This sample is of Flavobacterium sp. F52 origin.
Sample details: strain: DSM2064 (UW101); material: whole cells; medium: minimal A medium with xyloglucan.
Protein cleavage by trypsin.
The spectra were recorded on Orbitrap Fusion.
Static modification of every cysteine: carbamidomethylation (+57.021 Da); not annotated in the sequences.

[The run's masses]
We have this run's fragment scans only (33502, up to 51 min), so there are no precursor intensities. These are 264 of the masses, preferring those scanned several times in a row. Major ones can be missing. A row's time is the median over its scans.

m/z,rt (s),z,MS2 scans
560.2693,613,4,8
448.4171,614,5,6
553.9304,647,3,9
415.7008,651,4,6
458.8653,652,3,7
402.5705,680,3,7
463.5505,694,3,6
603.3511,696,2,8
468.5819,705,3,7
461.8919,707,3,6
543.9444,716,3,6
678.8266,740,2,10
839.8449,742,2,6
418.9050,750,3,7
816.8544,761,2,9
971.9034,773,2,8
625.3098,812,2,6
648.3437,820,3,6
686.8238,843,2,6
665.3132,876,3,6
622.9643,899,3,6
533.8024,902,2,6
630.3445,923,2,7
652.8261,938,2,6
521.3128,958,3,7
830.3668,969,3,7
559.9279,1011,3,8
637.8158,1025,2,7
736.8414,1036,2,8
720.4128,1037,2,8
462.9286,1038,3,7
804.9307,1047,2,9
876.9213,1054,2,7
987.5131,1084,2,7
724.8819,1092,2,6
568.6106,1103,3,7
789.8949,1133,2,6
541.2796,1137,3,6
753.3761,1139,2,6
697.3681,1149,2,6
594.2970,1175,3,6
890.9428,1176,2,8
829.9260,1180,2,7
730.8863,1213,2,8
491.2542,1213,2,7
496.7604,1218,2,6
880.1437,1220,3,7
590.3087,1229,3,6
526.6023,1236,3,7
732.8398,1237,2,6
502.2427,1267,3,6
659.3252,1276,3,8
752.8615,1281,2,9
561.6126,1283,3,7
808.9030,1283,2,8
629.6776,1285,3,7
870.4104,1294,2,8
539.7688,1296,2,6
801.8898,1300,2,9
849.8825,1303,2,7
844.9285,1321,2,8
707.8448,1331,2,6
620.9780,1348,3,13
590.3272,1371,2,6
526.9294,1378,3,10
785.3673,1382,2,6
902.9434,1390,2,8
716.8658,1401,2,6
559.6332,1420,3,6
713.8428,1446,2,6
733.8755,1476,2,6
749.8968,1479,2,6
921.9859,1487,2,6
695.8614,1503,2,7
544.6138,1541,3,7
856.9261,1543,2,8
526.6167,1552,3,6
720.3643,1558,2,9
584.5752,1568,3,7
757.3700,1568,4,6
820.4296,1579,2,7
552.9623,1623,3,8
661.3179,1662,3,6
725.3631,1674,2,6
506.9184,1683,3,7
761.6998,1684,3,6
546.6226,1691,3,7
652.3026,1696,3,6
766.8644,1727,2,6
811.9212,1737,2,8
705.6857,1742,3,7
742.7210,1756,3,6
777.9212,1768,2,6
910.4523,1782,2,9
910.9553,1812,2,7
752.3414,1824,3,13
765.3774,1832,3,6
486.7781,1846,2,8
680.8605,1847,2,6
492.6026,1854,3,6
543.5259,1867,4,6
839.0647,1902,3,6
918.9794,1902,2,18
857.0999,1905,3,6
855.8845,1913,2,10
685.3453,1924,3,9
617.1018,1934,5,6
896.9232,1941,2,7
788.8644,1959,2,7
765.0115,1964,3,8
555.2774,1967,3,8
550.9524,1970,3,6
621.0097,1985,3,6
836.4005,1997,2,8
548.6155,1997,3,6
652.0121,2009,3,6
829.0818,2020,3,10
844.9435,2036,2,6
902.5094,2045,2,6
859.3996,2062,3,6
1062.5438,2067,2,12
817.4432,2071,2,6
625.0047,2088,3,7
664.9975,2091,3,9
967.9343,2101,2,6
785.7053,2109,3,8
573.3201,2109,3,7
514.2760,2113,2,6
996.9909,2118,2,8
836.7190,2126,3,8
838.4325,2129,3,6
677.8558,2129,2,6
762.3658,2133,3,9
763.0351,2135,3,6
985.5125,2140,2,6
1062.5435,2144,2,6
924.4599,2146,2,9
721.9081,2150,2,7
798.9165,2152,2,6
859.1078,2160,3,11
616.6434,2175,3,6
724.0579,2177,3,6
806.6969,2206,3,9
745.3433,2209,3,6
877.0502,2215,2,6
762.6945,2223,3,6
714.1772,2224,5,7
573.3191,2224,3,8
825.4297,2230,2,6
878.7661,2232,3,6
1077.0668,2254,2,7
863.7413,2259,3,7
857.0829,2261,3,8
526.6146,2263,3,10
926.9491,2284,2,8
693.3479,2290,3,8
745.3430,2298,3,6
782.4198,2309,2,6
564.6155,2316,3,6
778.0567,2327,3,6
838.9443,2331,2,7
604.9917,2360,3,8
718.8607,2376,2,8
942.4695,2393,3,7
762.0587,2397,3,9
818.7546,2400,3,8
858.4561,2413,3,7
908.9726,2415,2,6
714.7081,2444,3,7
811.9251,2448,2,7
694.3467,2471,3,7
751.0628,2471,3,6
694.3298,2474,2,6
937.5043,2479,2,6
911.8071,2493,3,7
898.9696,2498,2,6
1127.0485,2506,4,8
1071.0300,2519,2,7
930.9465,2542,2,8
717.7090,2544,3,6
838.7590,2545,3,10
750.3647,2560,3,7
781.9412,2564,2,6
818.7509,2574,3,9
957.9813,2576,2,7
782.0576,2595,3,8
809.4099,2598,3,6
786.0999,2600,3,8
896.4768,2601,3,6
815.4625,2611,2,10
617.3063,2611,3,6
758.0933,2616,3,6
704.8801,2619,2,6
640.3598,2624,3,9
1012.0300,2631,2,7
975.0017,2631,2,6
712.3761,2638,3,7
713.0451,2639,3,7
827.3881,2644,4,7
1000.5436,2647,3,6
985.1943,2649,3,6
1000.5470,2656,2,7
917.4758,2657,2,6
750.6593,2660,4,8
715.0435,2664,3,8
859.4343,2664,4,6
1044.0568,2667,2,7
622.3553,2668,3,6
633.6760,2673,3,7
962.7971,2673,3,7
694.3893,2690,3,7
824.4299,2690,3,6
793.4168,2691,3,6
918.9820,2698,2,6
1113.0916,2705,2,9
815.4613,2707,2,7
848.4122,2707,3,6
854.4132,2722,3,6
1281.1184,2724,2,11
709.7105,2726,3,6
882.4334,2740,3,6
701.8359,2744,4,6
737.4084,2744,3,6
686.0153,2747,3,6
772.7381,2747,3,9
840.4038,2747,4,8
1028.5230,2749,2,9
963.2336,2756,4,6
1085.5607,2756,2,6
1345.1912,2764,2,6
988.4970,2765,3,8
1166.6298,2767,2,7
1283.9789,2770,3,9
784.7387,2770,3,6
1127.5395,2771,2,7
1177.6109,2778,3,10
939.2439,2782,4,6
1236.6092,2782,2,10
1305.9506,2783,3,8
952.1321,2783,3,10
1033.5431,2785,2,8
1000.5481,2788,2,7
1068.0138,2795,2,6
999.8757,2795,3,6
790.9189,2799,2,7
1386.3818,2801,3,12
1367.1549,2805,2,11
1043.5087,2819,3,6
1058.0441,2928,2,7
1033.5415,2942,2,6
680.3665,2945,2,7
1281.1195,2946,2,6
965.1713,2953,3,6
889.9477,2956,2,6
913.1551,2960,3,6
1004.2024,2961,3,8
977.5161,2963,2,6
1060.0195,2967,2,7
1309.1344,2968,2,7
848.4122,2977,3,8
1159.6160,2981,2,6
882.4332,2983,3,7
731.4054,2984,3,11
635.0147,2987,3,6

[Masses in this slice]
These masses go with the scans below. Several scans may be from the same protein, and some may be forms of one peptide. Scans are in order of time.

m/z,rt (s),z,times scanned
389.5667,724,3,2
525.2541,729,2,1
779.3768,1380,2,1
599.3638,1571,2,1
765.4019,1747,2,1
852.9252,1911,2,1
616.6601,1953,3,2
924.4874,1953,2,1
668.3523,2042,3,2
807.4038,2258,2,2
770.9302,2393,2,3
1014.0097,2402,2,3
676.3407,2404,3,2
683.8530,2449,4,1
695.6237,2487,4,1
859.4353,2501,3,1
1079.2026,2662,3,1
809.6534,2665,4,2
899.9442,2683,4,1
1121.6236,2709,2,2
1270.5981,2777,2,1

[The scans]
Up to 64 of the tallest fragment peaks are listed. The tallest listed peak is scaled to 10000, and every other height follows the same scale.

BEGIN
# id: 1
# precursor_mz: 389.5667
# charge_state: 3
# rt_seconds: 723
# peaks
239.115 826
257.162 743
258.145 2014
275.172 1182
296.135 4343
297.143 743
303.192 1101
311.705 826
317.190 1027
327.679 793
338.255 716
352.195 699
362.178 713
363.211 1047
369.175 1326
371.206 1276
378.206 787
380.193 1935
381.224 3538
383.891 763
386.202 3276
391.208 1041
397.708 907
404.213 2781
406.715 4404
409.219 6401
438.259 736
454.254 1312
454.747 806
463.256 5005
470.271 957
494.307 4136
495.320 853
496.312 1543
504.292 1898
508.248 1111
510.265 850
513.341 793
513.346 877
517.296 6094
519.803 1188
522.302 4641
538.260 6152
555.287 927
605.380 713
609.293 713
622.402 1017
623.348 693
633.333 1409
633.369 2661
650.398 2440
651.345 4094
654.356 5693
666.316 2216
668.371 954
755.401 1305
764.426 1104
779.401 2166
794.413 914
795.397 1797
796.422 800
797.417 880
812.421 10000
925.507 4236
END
Proposed peptide: KILGTHIEQK
Probability: 99%
Runners-up: -
Peak labels: 275.172 y2; 404.213 y3; 517.296 y4; 654.356 y5; 327.679 y5²⁺; 755.401 y6; 378.206 y6²⁺; 812.421 y7; 406.715 y7²⁺; 925.507 y8; 463.256 y8²⁺; 519.803 y9²⁺; 513.341 b5; 650.398 b6; 257.162 y2-H2O; 258.145 y2-NH3; 386.202 y3-H2O; 794.413 y7-H2O; 795.397 y7-NH3; 397.708 y7-H2O²⁺; 454.254 y8-H2O²⁺; 454.747 y8-NH3²⁺; 495.320 b5-H2O; 496.312 b5-NH3; 633.369 b6-NH3; 317.190 b6-NH3²⁺; 438.259 b8-NH3²⁺; 622.402 a6; 383.891 precursor-NH3³⁺; 239.115 int TH; 296.135 int GTH; 352.195 int THI; 380.193 int HIE; 409.219 int LGTH; 508.248 int HIEQ

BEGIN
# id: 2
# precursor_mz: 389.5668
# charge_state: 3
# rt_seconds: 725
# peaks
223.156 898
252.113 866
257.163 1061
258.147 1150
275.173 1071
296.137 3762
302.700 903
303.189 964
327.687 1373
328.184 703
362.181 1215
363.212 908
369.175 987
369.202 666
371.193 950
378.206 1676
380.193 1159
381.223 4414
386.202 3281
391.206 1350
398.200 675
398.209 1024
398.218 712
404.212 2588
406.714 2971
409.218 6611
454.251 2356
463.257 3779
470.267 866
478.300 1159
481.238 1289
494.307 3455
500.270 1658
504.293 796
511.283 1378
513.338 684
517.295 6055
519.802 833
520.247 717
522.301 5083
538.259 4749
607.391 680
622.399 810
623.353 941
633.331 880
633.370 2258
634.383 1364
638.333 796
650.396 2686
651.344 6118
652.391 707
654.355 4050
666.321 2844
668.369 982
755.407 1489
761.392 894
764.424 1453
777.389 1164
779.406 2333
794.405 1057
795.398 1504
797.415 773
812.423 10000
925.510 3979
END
Same precursor as scan 1 and at about the same time. Recurring here: that scan's y5²⁺, y6, y6²⁺, y7, y7²⁺, y8, y8²⁺ and y9²⁺.
Proposed peptide: KILGTHIEQK
Probability: 99%
Runners-up: -
Peak labels: 275.173 y2; 404.212 y3; 517.295 y4; 654.355 y5; 327.687 y5²⁺; 755.407 y6; 378.206 y6²⁺; 812.423 y7; 406.714 y7²⁺; 925.510 y8; 463.257 y8²⁺; 519.802 y9²⁺; 513.338 b5; 650.396 b6; 257.163 y2-H2O; 258.147 y2-NH3; 386.202 y3-H2O; 500.270 y4-NH3; 369.202 y6-H2O²⁺; 794.405 y7-H2O; 795.398 y7-NH3; 398.200 y7-NH3²⁺; 454.251 y8-H2O²⁺; 511.283 y9-NH3²⁺; 633.370 b6-NH3; 622.399 a6; 296.137 int GTH; 362.181 int HIE-H2O; 371.193 int IEQ; 380.193 int HIE; 409.218 int LGTH; 481.238 int THIE

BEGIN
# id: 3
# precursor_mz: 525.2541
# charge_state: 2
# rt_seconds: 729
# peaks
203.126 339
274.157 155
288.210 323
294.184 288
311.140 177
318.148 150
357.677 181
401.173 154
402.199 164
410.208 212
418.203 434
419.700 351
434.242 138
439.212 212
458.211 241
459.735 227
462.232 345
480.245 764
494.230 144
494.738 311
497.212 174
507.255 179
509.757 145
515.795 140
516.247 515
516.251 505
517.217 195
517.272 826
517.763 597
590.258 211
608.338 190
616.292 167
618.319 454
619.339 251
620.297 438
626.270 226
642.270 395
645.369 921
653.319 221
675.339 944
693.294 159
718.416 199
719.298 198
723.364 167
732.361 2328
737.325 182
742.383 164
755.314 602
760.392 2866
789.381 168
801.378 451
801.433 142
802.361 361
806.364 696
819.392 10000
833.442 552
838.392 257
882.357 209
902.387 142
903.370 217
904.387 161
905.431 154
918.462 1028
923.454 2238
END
Proposed peptide: MVSGGTVNER
Probability: 99%
Runners-up: -
Peak labels: 418.203 y3; 517.272 y4; 618.319 y5; 675.339 y6; 732.361 y7; 819.392 y8; 918.462 y9; 459.735 y9²⁺; 318.148 b3; 401.173 y3-NH3; 357.677 y7-H2O²⁺; 801.378 y8-H2O; 802.361 y8-NH3; 516.251 precursor-H2O²⁺

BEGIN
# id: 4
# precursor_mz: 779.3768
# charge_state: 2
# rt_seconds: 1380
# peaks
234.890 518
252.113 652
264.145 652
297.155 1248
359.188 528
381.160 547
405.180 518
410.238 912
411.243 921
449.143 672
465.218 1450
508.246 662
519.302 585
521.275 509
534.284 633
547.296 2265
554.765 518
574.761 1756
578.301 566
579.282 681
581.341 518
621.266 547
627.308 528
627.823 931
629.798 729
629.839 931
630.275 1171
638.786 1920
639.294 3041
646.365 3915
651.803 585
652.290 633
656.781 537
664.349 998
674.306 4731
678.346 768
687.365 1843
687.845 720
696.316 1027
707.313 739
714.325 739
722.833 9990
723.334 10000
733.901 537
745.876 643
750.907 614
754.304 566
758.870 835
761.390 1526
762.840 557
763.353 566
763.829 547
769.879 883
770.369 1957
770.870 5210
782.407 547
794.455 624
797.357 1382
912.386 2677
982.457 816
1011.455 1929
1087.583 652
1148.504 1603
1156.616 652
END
Proposed peptide: LPAQHVDTGMGFER
Probability: 99%
Runners-up: -
Peak labels: 508.246 y4; 639.294 y5; 696.316 y6; 797.357 y7; 912.386 y8; 1011.455 y9; 1148.504 y10; 574.761 y10²⁺; 638.786 y11²⁺; 674.306 y12²⁺; 722.833 y13²⁺; 410.238 b4; 547.296 b5; 646.365 b6; 761.390 b7; 630.275 y11-NH3²⁺; 714.325 y13-NH3²⁺; 519.302 a5; 770.369 precursor-H2O²⁺; 297.155 int PAQ; 723.334 y13²⁺ M+1

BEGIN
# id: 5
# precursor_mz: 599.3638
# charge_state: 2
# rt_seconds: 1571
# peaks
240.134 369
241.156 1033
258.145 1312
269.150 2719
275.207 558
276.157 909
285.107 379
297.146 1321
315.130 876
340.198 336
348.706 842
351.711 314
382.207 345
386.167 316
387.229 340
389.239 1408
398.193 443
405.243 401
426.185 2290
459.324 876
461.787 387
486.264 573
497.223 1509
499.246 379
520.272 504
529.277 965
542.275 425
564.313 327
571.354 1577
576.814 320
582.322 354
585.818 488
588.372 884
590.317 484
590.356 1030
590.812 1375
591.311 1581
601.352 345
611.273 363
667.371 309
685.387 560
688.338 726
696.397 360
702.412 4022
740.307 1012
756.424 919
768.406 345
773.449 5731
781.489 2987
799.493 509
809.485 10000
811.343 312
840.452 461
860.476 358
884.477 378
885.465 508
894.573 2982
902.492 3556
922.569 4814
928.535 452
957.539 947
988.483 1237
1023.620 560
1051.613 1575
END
Proposed peptide: IRESLPLIEK
Probability: 99%
Runners-up: -
Peak labels: 276.157 y2; 389.239 y3; 799.493 y7; 928.535 y8; 486.264 b4; 696.397 b6; 348.706 b6²⁺; 809.485 b7; 405.243 b7²⁺; 922.569 b8; 461.787 b8²⁺; 1051.613 b9; 258.145 y2-H2O; 781.489 y7-H2O; 382.207 b3-NH3; 582.322 b5-NH3; 340.198 b6-NH3²⁺; 894.573 a8; 1023.620 a9; 590.356 precursor-H2O²⁺

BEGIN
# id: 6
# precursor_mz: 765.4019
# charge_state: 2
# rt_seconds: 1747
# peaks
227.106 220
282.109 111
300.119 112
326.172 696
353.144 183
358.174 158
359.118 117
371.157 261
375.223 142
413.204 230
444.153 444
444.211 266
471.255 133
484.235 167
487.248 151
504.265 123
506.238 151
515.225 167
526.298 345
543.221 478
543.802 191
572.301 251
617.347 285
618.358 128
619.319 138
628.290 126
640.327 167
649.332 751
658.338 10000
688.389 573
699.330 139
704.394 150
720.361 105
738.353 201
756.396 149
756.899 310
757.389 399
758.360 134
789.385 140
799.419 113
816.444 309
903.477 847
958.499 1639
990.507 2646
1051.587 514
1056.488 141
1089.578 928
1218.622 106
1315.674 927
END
Proposed peptide: TLNDKPELLAEMR
Probability: 90%
Runners-up: -
Peak labels: 506.238 y4; 619.319 y5; 958.499 y8; 543.802 y9²⁺; 1315.674 y11; 658.338 y11²⁺; 444.211 b4; 572.301 b5; 649.332 y11-H2O²⁺; 326.172 b6-H2O²⁺; 504.265 b9-NH3²⁺; 756.396 precursor-H2O²⁺; 756.899 precursor-NH3²⁺; 358.174 int NDK; 471.255 int LNDK

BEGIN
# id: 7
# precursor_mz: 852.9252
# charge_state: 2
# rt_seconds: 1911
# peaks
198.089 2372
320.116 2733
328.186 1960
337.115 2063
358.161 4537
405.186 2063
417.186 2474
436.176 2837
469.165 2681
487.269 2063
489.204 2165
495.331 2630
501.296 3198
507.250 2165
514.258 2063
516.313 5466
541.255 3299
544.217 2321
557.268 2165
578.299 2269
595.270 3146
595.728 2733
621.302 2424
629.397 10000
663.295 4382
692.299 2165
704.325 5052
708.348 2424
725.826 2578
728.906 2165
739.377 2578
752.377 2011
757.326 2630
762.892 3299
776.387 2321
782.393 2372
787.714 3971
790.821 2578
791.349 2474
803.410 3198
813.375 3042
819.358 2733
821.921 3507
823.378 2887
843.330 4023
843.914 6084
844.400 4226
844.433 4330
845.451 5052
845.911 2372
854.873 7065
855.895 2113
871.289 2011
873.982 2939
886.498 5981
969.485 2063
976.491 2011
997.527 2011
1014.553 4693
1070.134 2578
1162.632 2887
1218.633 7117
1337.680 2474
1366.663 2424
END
Proposed peptide: LDEEGFQEQLQLQK
Probability: 99%
Runners-up: -
Peak labels: 516.313 y4; 629.397 y5; 886.498 y7; 1014.553 y8; 1218.633 y10; 358.161 b3; 544.217 b5; 819.358 b7; 997.527 y8-NH3; 843.914 precursor-H2O²⁺; 844.400 precursor-NH3²⁺

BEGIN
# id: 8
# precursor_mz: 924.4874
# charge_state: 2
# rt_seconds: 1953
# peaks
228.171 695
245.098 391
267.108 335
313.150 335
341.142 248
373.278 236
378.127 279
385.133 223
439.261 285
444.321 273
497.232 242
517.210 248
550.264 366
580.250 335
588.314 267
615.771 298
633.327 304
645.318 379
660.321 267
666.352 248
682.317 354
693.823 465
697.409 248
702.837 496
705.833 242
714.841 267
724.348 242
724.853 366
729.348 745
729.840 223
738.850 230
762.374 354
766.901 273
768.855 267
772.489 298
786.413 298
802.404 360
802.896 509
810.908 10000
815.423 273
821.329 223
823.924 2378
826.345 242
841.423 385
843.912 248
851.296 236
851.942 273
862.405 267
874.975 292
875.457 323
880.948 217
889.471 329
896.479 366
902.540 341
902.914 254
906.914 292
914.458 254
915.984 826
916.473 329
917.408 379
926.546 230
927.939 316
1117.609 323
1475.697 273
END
Proposed peptide: VKPNEYTDEQLSALIK
Probability: 90%
Runners-up: -
Peak labels: 373.278 y3; 444.321 y4; 772.489 y7; 1117.609 y10; 762.374 y13²⁺; 810.908 y14²⁺; 228.171 b2; 439.261 b4; 702.837 b12²⁺; 1475.697 b13; 802.404 y14-NH3²⁺; 693.823 b12-H2O²⁺; 729.348 b13-H2O²⁺; 729.840 b13-NH3²⁺; 915.984 precursor-NH3²⁺; 341.142 int PNE

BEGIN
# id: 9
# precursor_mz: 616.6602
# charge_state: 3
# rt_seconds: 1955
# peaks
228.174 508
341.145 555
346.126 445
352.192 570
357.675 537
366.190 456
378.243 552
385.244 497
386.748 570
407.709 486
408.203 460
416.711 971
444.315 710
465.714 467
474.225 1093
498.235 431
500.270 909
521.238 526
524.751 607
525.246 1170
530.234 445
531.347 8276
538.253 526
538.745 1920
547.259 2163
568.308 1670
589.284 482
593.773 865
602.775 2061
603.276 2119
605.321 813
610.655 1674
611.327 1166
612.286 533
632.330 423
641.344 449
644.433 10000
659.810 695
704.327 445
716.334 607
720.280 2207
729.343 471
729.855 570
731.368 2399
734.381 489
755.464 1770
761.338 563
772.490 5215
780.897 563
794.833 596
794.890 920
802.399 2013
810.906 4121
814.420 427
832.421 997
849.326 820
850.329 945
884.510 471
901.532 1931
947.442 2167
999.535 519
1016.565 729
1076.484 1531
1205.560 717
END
Same neutral mass as scan 8, at another charge and at about the same time. The peaks in common include that scan's y4, y7 and y14²⁺.
Proposed peptide: VKPNEYTDEQLSALIK
Probability: 99%
Runners-up: -
Peak labels: 444.315 y4; 531.347 y5; 644.433 y6; 772.490 y7; 386.748 y7²⁺; 901.532 y8; 1016.565 y9; 810.906 y14²⁺; 568.308 b5; 731.368 b6; 366.190 b6²⁺; 832.421 b7; 416.711 b7²⁺; 947.442 b8; 474.225 b8²⁺; 1076.484 b9; 538.745 b9²⁺; 602.775 b10²⁺; 794.890 b14²⁺; 755.464 y7-NH3; 884.510 y8-NH3; 999.535 y9-NH3; 500.270 y9-NH3²⁺; 632.330 y11-NH3²⁺; 802.399 y14-NH3²⁺; 357.675 b6-NH3²⁺; 407.709 b7-H2O²⁺; 408.203 b7-NH3²⁺; 465.714 b8-NH3²⁺; 530.234 b9-NH3²⁺; 593.773 b10-H2O²⁺; 729.343 b13-H2O²⁺; 610.655 precursor-H2O³⁺; 341.145 int PNE; 385.244 int LSAL; 720.280 int PNEYTD; 603.276 b10²⁺ M+1

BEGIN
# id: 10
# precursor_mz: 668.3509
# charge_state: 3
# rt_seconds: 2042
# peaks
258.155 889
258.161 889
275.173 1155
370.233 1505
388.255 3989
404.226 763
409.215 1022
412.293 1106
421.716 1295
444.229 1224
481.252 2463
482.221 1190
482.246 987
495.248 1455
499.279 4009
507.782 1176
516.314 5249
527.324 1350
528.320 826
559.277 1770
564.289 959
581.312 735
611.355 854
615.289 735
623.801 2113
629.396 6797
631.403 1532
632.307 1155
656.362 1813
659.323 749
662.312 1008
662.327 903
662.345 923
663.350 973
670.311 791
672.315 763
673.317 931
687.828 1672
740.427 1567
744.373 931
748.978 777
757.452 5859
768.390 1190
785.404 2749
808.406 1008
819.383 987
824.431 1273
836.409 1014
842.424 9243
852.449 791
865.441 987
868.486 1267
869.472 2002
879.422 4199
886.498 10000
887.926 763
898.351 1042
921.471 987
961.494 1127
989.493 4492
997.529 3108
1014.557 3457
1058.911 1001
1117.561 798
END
Relative to scan 7, the neutral mass is about 298.20 Da heavier. The peaks in common include scan 7's y4, y5, y7 and y8. Moved by the same mass: that scan's b3 to 656.362 (b6 here), b5 to 842.424 (b8 here), b7 to 1117.561 (b10 here).
Proposed peptide: GLKLDEEGFQEQLQLQK
Probability: 99%
Runners-up: -
Peak labels: 275.173 y2; 388.255 y3; 516.314 y4; 629.396 y5; 757.452 y6; 886.498 y7; 1014.557 y8; 507.782 y8²⁺; 581.312 y9²⁺; 412.293 b4; 527.324 b5; 656.362 b6; 785.404 b7; 842.424 b8; 421.716 b8²⁺; 989.493 b9; 495.248 b9²⁺; 1117.561 b10; 559.277 b10²⁺; 623.801 b11²⁺; 687.828 b12²⁺; 744.373 b13²⁺; 808.406 b14²⁺; 499.279 y4-NH3; 740.427 y6-NH3; 868.486 y7-H2O; 869.472 y7-NH3; 997.529 y8-NH3; 615.289 b11-NH3²⁺; 961.494 a9; 662.345 precursor-H2O³⁺

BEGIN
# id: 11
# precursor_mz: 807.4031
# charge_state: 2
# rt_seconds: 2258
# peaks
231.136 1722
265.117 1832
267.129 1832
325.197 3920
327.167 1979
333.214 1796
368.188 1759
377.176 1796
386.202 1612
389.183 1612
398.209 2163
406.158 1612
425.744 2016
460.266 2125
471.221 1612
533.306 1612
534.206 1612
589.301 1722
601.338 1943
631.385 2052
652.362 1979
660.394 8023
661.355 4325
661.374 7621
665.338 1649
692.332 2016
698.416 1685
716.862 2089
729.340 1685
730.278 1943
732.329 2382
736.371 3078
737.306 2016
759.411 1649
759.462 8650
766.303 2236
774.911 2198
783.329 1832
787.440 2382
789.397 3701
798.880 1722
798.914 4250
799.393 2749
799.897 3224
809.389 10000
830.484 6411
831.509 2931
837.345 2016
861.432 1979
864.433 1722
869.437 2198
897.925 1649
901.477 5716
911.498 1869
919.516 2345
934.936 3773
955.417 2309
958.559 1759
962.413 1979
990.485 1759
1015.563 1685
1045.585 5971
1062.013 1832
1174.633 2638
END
Proposed peptide: EYFESQAVSLAEIK
Probability: 99%
Runners-up: -
Peak labels: 660.394 y6; 759.462 y7; 958.559 y9; 1045.585 y10; 1174.633 y11; 661.355 y12²⁺; 766.303 b6-H2O; 837.345 b7-H2O; 265.117 a2; 386.202 int SQAV

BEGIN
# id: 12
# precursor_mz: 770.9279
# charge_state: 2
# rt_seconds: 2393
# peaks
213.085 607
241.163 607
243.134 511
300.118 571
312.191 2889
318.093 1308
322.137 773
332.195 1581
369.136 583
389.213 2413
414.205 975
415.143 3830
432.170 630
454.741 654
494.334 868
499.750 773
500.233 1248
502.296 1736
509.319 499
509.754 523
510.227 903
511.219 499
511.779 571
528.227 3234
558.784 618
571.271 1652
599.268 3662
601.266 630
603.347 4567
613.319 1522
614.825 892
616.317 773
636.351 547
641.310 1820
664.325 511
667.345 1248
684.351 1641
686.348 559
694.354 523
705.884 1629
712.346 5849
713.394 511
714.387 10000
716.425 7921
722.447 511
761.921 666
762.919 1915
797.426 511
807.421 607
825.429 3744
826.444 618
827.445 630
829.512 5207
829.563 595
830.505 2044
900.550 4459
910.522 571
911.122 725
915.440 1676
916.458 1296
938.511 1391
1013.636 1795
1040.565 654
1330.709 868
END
Proposed peptide: LPDSDLAIITIGQGK
Probability: 99%
Runners-up: -
Peak labels: 332.195 y3; 389.213 y4; 502.296 y5; 603.347 y6; 716.425 y7; 829.512 y8; 900.550 y9; 1013.636 y10; 1330.709 y13; 714.387 y14²⁺; 528.227 b5; 641.310 b6; 712.346 b7; 825.429 b8; 938.511 b9; 705.884 y14-NH3²⁺; 807.421 b8-H2O; 500.233 a5; 613.319 a6; 684.351 a7; 910.522 a9; 761.921 precursor-H2O²⁺; 213.085 int PD; 300.118 int PDS; 318.093 int DSD; 415.143 int PDSD; 599.268 int PDSDLA

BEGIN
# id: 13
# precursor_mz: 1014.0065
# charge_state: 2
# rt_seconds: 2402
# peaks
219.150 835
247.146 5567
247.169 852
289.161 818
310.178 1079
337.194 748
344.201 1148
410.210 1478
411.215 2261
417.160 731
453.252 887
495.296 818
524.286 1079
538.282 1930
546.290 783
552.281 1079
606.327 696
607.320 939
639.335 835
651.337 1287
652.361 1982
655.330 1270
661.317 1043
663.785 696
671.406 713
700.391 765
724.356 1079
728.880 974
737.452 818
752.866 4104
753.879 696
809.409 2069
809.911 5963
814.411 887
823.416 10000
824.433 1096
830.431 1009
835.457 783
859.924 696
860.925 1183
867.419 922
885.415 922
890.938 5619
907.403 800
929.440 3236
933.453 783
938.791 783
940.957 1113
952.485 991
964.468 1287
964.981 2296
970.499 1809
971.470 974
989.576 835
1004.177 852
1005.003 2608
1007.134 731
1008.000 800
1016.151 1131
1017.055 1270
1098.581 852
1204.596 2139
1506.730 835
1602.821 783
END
Proposed peptide: VFYLGAYDKFPSTLDYK
Probability: 99%
Runners-up: -
Peak labels: 310.178 y2; 538.282 y4; 639.335 y5; 823.416 y7; 970.499 y8; 1098.581 y9; 607.320 y10²⁺; 724.356 y12²⁺; 752.866 y13²⁺; 809.409 y14²⁺; 890.938 y15²⁺; 964.468 y16²⁺; 247.146 b2; 410.210 b3; 651.337 b6; 814.411 b7; 929.440 b8; 1204.596 b10; 1602.821 b14; 940.957 b16²⁺; 952.485 y8-H2O; 219.150 a2; 1005.003 precursor-H2O²⁺

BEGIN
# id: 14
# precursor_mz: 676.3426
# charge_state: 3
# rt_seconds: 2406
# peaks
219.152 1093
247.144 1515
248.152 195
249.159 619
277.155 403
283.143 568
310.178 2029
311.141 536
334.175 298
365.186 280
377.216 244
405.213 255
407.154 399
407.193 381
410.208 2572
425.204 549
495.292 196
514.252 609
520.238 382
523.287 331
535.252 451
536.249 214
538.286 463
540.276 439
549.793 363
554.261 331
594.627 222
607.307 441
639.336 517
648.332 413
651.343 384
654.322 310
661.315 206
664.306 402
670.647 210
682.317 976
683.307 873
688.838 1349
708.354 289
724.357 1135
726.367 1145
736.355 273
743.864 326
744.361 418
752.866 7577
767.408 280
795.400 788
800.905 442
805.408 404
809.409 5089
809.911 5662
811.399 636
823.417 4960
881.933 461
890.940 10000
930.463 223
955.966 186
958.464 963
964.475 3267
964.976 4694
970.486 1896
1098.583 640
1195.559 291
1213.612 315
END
The same neutral mass as scan 13, in a different charge state and at about the same time. The peaks in common include that scan's y8, y9, y10²⁺, y12²⁺, y13²⁺, y14²⁺, y15²⁺ and y16²⁺.
Proposed peptide: VFYLGAYDKFPSTLDYK
Probability: 99%
Runners-up: -
Peak labels: 310.178 y2; 425.204 y3; 538.286 y4; 639.336 y5; 726.367 y6; 823.417 y7; 970.486 y8; 1098.583 y9; 549.793 y9²⁺; 1213.612 y10; 607.307 y10²⁺; 688.838 y11²⁺; 724.357 y12²⁺; 752.866 y13²⁺; 809.409 y14²⁺; 890.940 y15²⁺; 964.475 y16²⁺; 247.144 b2; 410.208 b3; 523.287 b4; 651.343 b6; 407.193 y3-H2O; 708.354 y6-H2O; 805.408 y7-H2O; 743.864 y13-H2O²⁺; 744.361 y13-NH3²⁺; 800.905 y14-NH3²⁺; 881.933 y15-H2O²⁺; 955.966 y16-NH3²⁺; 736.355 b13-H2O²⁺; 219.152 a2; 495.292 a4; 249.159 int YL-CO; 277.155 int YL; 334.175 int YLG; 405.213 int YLGA; 407.154 int GAYD; 514.252 int PSTLD; 554.261 int YDKF; 809.911 y14²⁺ M+1; 964.976 y16²⁺ M+1

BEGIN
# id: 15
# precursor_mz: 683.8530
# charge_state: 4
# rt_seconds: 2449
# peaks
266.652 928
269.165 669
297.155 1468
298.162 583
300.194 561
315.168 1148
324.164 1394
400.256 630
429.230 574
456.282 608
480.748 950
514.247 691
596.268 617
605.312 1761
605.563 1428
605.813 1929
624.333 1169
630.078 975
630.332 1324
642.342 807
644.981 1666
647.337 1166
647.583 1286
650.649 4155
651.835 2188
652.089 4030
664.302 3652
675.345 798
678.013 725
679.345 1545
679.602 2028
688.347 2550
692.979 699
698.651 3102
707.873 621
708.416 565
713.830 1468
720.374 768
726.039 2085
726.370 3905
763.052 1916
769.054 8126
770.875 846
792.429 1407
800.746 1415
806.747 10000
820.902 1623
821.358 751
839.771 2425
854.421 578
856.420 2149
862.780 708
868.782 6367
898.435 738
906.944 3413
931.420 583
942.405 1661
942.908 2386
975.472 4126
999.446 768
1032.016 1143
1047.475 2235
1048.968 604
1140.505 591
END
Proposed peptide: GASVIELIHTATLVHDDVVDDSNRR
Probability: 99%
Runners-up: -
Peak labels: 266.652 y4²⁺; 324.164 y5²⁺; 480.748 y8²⁺; 664.302 y11²⁺; 713.830 y12²⁺; 820.902 y14²⁺; 856.420 y15²⁺; 906.944 y16²⁺; 975.472 y17²⁺; 650.649 y17³⁺; 1032.016 y18²⁺; 688.347 y18³⁺; 726.039 y19³⁺; 769.054 y20³⁺; 806.747 y21³⁺; 839.771 y22³⁺; 630.078 y22⁴⁺; 868.782 y23³⁺; 651.835 y23⁴⁺; 315.168 b4; 898.435 y16-NH3²⁺; 297.155 b4-H2O; 679.345 precursor-H2O⁴⁺; 679.602 precursor-NH3⁴⁺; 630.332 y22⁴⁺ M+1; 652.089 y23⁴⁺ M+1; 726.370 y19³⁺ M+1

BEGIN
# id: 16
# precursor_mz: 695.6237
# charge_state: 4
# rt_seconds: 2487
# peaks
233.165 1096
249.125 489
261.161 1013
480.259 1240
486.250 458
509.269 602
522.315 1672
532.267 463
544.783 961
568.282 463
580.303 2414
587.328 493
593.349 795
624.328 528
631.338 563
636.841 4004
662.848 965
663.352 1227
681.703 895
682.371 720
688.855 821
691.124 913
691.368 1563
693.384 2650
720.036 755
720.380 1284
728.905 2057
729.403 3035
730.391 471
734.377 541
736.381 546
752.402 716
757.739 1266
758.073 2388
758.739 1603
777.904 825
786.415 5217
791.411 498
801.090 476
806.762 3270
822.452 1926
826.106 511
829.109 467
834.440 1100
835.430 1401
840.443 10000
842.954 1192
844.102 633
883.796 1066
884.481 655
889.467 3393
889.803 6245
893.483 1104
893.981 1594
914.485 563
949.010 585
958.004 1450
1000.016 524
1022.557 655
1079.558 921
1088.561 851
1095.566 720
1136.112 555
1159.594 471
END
Proposed peptide: IFTFLDKETIDALIAEHQTAPHLR
Probability: 99%
Runners-up: -
Peak labels: 522.315 y4; 593.349 y5; 822.452 y7; 480.259 y8²⁺; 1088.561 y9; 544.783 y9²⁺; 1159.594 y10; 580.303 y10²⁺; 636.841 y11²⁺; 693.384 y12²⁺; 728.905 y13²⁺; 786.415 y14²⁺; 842.954 y15²⁺; 893.483 y16²⁺; 958.004 y17²⁺; 681.703 y18³⁺; 1079.558 y19²⁺; 720.036 y19³⁺; 1136.112 y20²⁺; 757.739 y20³⁺; 806.762 y21³⁺; 840.443 y22³⁺; 889.467 y23³⁺; 261.161 b2; 509.269 b4; 1095.566 b9; 720.380 y13-NH3²⁺; 777.904 y14-NH3²⁺; 834.440 y15-NH3²⁺; 884.481 y16-H2O²⁺; 949.010 y17-H2O²⁺; 688.855 b12-H2O²⁺; 233.165 a2; 691.124 precursor-H2O⁴⁺; 691.368 precursor-NH3⁴⁺; 729.403 y13²⁺ M+1; 758.073 y20³⁺ M+1; 889.803 y23³⁺ M+1; 893.981 y16²⁺ M+1

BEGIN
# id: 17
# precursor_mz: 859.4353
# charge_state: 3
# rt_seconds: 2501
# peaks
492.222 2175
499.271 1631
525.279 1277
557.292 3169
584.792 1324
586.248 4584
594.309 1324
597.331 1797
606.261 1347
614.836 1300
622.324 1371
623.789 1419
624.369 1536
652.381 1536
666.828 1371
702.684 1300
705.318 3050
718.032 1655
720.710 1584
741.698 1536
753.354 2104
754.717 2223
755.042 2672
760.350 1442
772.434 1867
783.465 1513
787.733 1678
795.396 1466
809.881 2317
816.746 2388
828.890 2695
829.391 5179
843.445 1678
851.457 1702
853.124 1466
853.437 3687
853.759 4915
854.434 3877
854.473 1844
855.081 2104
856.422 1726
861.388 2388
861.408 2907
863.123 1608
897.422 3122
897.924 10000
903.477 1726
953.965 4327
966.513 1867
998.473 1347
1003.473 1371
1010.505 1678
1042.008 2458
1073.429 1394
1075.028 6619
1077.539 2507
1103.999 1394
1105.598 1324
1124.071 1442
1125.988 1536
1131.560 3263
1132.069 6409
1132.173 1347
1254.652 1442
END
Compared with scan 15, the neutral mass is about 156.10 Da lighter. Shifted by that mass, divided by the ion's charge: scan 15's y11²⁺ to 586.248 (y10²⁺ here), y16²⁺ to 828.890 (y15²⁺ here), y17²⁺ to 897.422 (y16²⁺ here), y18²⁺ to 953.965 (y17²⁺ here), y22³⁺ to 787.733 (y21³⁺ here).
Proposed peptide: GASVIELIHTATLVHDDVVDDSNR
Probability: 90%
Runners-up: -
Peak labels: 705.318 y6; 586.248 y10²⁺; 828.890 y15²⁺; 897.422 y16²⁺; 953.965 y17²⁺; 1010.505 y18²⁺; 1075.028 y19²⁺; 1131.560 y20²⁺; 787.733 y21³⁺; 816.746 y22³⁺; 557.292 b6; 783.465 b8; 597.331 b12²⁺; 853.437 precursor-H2O³⁺; 853.759 precursor-NH3³⁺; 829.391 y15²⁺ M+1; 1132.069 y20²⁺ M+1

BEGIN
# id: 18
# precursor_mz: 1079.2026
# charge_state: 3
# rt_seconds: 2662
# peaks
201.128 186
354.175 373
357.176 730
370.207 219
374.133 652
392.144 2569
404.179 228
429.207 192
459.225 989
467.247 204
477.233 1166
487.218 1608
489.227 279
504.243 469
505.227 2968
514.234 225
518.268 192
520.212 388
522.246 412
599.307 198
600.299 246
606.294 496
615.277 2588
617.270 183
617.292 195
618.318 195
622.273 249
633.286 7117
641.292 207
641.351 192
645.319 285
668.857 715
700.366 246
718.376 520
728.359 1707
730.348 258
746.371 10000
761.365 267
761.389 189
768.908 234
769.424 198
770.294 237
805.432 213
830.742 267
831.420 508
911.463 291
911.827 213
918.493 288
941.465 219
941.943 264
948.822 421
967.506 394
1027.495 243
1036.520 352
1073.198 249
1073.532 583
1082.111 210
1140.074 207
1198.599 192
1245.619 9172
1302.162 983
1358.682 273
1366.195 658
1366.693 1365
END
Proposed peptide: EFDIQIPDDQAENIATVGQAISYIEEAKK
Probability: 90%
Runners-up: -
Peak labels: 967.506 y8; 668.857 y12²⁺; 768.908 y14²⁺; 1245.619 y23²⁺; 1302.162 y24²⁺; 1366.195 y25²⁺; 948.822 y26³⁺; 392.144 b3; 505.227 b4; 633.286 b5; 746.371 b6; 374.133 b3-H2O; 487.218 b4-H2O; 615.277 b5-H2O; 728.359 b6-H2O; 477.233 a4; 718.376 a6; 1073.198 precursor-H2O³⁺; 1073.532 precursor-NH3³⁺; 357.176 int DIQ; 370.207 int GQAI; 504.243 int FDIQ; 1366.693 y25²⁺ M+1

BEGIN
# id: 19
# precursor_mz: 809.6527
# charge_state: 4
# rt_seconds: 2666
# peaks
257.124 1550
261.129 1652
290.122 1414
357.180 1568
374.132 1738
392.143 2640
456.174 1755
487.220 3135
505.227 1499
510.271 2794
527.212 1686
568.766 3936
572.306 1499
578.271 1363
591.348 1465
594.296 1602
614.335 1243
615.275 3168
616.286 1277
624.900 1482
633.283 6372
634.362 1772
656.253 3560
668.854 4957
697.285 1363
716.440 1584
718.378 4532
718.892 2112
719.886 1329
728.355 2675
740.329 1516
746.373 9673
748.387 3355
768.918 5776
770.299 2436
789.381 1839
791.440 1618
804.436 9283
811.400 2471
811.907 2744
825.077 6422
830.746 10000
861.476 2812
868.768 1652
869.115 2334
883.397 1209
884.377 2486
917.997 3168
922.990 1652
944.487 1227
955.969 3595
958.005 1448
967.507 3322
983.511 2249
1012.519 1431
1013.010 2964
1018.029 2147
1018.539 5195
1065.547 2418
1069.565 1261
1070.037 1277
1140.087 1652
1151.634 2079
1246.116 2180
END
Same neutral mass as scan 18, in a different charge state and at about the same time. Shared peaks include that scan's b3, b4, b5, b6, y8, y12²⁺ and y14²⁺.
Proposed peptide: EFDIQIPDDQAENIATVGQAISYIEEAKK
Probability: 90%
Runners-up: -
Peak labels: 967.507 y8; 1151.634 y10; 668.854 y12²⁺; 768.918 y14²⁺; 804.436 y15²⁺; 917.997 y17²⁺; 1018.029 y19²⁺; 830.746 y23³⁺; 392.143 b3; 505.227 b4; 633.283 b5; 746.373 b6; 374.132 b3-H2O; 487.220 b4-H2O; 615.275 b5-H2O; 728.355 b6-H2O; 718.378 a6; 257.124 int GQA; 456.174 int PDDQ; 656.253 int PDDQAE

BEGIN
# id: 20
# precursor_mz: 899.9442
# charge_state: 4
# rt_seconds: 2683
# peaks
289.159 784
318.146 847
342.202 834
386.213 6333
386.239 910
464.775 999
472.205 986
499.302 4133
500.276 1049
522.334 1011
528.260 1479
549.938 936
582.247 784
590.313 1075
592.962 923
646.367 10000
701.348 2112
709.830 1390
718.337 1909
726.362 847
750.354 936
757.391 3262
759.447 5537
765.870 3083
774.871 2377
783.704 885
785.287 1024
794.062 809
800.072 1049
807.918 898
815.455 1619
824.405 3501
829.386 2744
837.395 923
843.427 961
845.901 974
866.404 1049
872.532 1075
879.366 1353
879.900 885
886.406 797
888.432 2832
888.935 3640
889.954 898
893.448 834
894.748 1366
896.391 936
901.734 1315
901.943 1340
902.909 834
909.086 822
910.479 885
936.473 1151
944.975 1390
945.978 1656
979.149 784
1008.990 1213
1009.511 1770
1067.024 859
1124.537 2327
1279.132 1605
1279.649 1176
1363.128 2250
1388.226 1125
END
Proposed peptide: AFEHQHLGEIGESLVQLQDDFDSELLFIPNR
Probability: 90%
Runners-up: -
Peak labels: 289.159 y2; 386.213 y3; 499.302 y4; 646.367 y5; 759.447 y6; 872.532 y7; 718.337 b13²⁺; 774.871 b14²⁺; 824.405 b15²⁺; 549.938 b15³⁺; 888.432 b16²⁺; 944.975 b17²⁺; 1008.990 b18²⁺; 1363.128 b24²⁺; 909.086 b24³⁺; 845.901 y14-H2O²⁺; 765.870 b14-H2O²⁺; 936.473 b17-NH3²⁺; 472.205 int LQDD; 888.935 b16²⁺ M+1

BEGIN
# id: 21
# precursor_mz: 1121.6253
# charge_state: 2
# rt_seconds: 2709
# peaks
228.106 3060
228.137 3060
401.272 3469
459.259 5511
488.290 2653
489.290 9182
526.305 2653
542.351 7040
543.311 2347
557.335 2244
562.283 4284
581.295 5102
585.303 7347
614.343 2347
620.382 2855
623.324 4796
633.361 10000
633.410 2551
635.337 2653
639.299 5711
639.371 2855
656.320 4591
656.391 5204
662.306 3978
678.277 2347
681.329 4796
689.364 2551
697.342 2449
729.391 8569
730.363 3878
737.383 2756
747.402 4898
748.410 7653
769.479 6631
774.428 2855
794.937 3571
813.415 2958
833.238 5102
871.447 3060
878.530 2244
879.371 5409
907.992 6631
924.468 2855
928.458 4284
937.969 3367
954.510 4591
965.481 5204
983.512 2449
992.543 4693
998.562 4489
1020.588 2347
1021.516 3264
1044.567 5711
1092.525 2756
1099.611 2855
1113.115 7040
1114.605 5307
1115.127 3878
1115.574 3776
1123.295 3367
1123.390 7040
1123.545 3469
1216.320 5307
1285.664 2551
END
Proposed peptide: TTLINILHEAYLLNPEFIK
Probability: 90%
Runners-up: -
Peak labels: 633.361 y5; 747.402 y6; 737.383 y12²⁺; 1020.588 y17²⁺; 543.311 b5; 656.391 b6; 769.479 b7; 635.337 b11²⁺; 729.391 y6-H2O; 730.363 y6-NH3; 639.371 b6-NH3; 983.512 b17-NH3²⁺; 1113.115 precursor-NH3²⁺

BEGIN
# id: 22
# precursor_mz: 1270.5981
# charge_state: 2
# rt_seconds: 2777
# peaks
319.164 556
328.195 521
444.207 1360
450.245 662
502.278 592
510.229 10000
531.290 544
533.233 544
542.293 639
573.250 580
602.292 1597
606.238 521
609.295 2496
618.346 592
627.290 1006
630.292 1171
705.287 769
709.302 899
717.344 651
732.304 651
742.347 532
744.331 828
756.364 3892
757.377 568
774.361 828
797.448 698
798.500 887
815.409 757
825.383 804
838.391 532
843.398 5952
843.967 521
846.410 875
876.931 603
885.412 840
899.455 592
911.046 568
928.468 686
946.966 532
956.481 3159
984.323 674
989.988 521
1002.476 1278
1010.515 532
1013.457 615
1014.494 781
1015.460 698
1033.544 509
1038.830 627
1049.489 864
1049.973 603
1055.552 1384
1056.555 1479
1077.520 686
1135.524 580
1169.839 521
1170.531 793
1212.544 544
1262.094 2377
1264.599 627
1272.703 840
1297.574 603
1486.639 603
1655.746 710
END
Proposed peptide: VTAGDWNVLVEDDIQEFVGYDR
Probability: 50%
Runners-up: VTAGDWNVIVEDDIQEFVGYDR (50%)
The I/L forms fit the peaks equally well.
Peak labels (top candidate): 510.229 y4; 609.295 y5; 756.364 y6; 885.412 y7; 1013.457 y8; 1170.531 y20²⁺; 444.207 b5; 630.292 b6; 744.331 b7; 843.398 b8; 956.481 b9; 1055.552 b10; 946.966 y16-H2O²⁺; 1212.544 y21-NH3²⁺; 825.383 b8-H2O; 602.292 a6; 1262.094 precursor-NH3²⁺; 1056.555 b10 M+1

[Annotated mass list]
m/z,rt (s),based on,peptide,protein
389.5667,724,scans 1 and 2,KILGTHIEQK,alaS
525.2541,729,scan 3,MVSGGTVNER,sdsA
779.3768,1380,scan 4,LPAQHVDTGMGFER,alaS
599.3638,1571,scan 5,IRESLPLIEK,alaS
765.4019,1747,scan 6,TLNDKPELLAEMR,-
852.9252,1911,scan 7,LDEEGFQEQLQLQK,alaS
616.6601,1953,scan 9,VKPNEYTDEQLSALIK,-
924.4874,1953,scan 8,VKPNEYTDEQLSALIK,-
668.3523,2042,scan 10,GLKLDEEGFQEQLQLQK,a variant or close relative of alaS
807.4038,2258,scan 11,EYFESQAVSLAEIK,alaS
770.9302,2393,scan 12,LPDSDLAIITIGQGK,-
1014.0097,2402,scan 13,VFYLGAYDKFPSTLDYK,-
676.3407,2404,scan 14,VFYLGAYDKFPSTLDYK,-
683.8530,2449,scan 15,GASVIELIHTATLVHDDVVDDSNRR,sdsA
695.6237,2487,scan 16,IFTFLDKETIDALIAEHQTAPHLR,-
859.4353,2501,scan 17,GASVIELIHTATLVHDDVVDDSNR,sdsA
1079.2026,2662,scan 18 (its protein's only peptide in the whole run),EFDIQIPDDQAENIATVGQAISYIEEAKK,Acyl carrier protein (A0A0X8C0A3) (rests on one peptide)
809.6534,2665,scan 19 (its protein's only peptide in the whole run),EFDIQIPDDQAENIATVGQAISYIEEAKK,Acyl carrier protein (A0A0X8C0A3) (rests on one peptide)
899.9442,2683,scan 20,AFEHQHLGEIGESLVQLQDDFDSELLFIPNR,-
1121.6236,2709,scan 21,TTLINILHEAYLLNPEFIK,-
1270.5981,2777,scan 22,VTAGDWNVLVEDDIQEFVGYDR (I or L uncertain),alaS

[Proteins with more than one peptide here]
- Scans 1, 2, 4, 5, 7, 10, 11 and 22: 7 peptides of Alanine--tRNA ligase (alaS, A0A444W134, Flavobacterium anhuiense) or of its close relatives.
- Scans 3, 15 and 17: 3 peptides of All-trans-nonaprenyl-diphosphate synthase (Geranyl-diphosphate specific) (sdsA, A0AAC9CXN9, Flavobacterium anhuiense). These scans cover residues 59-68 and 72-96 of its 325 residues.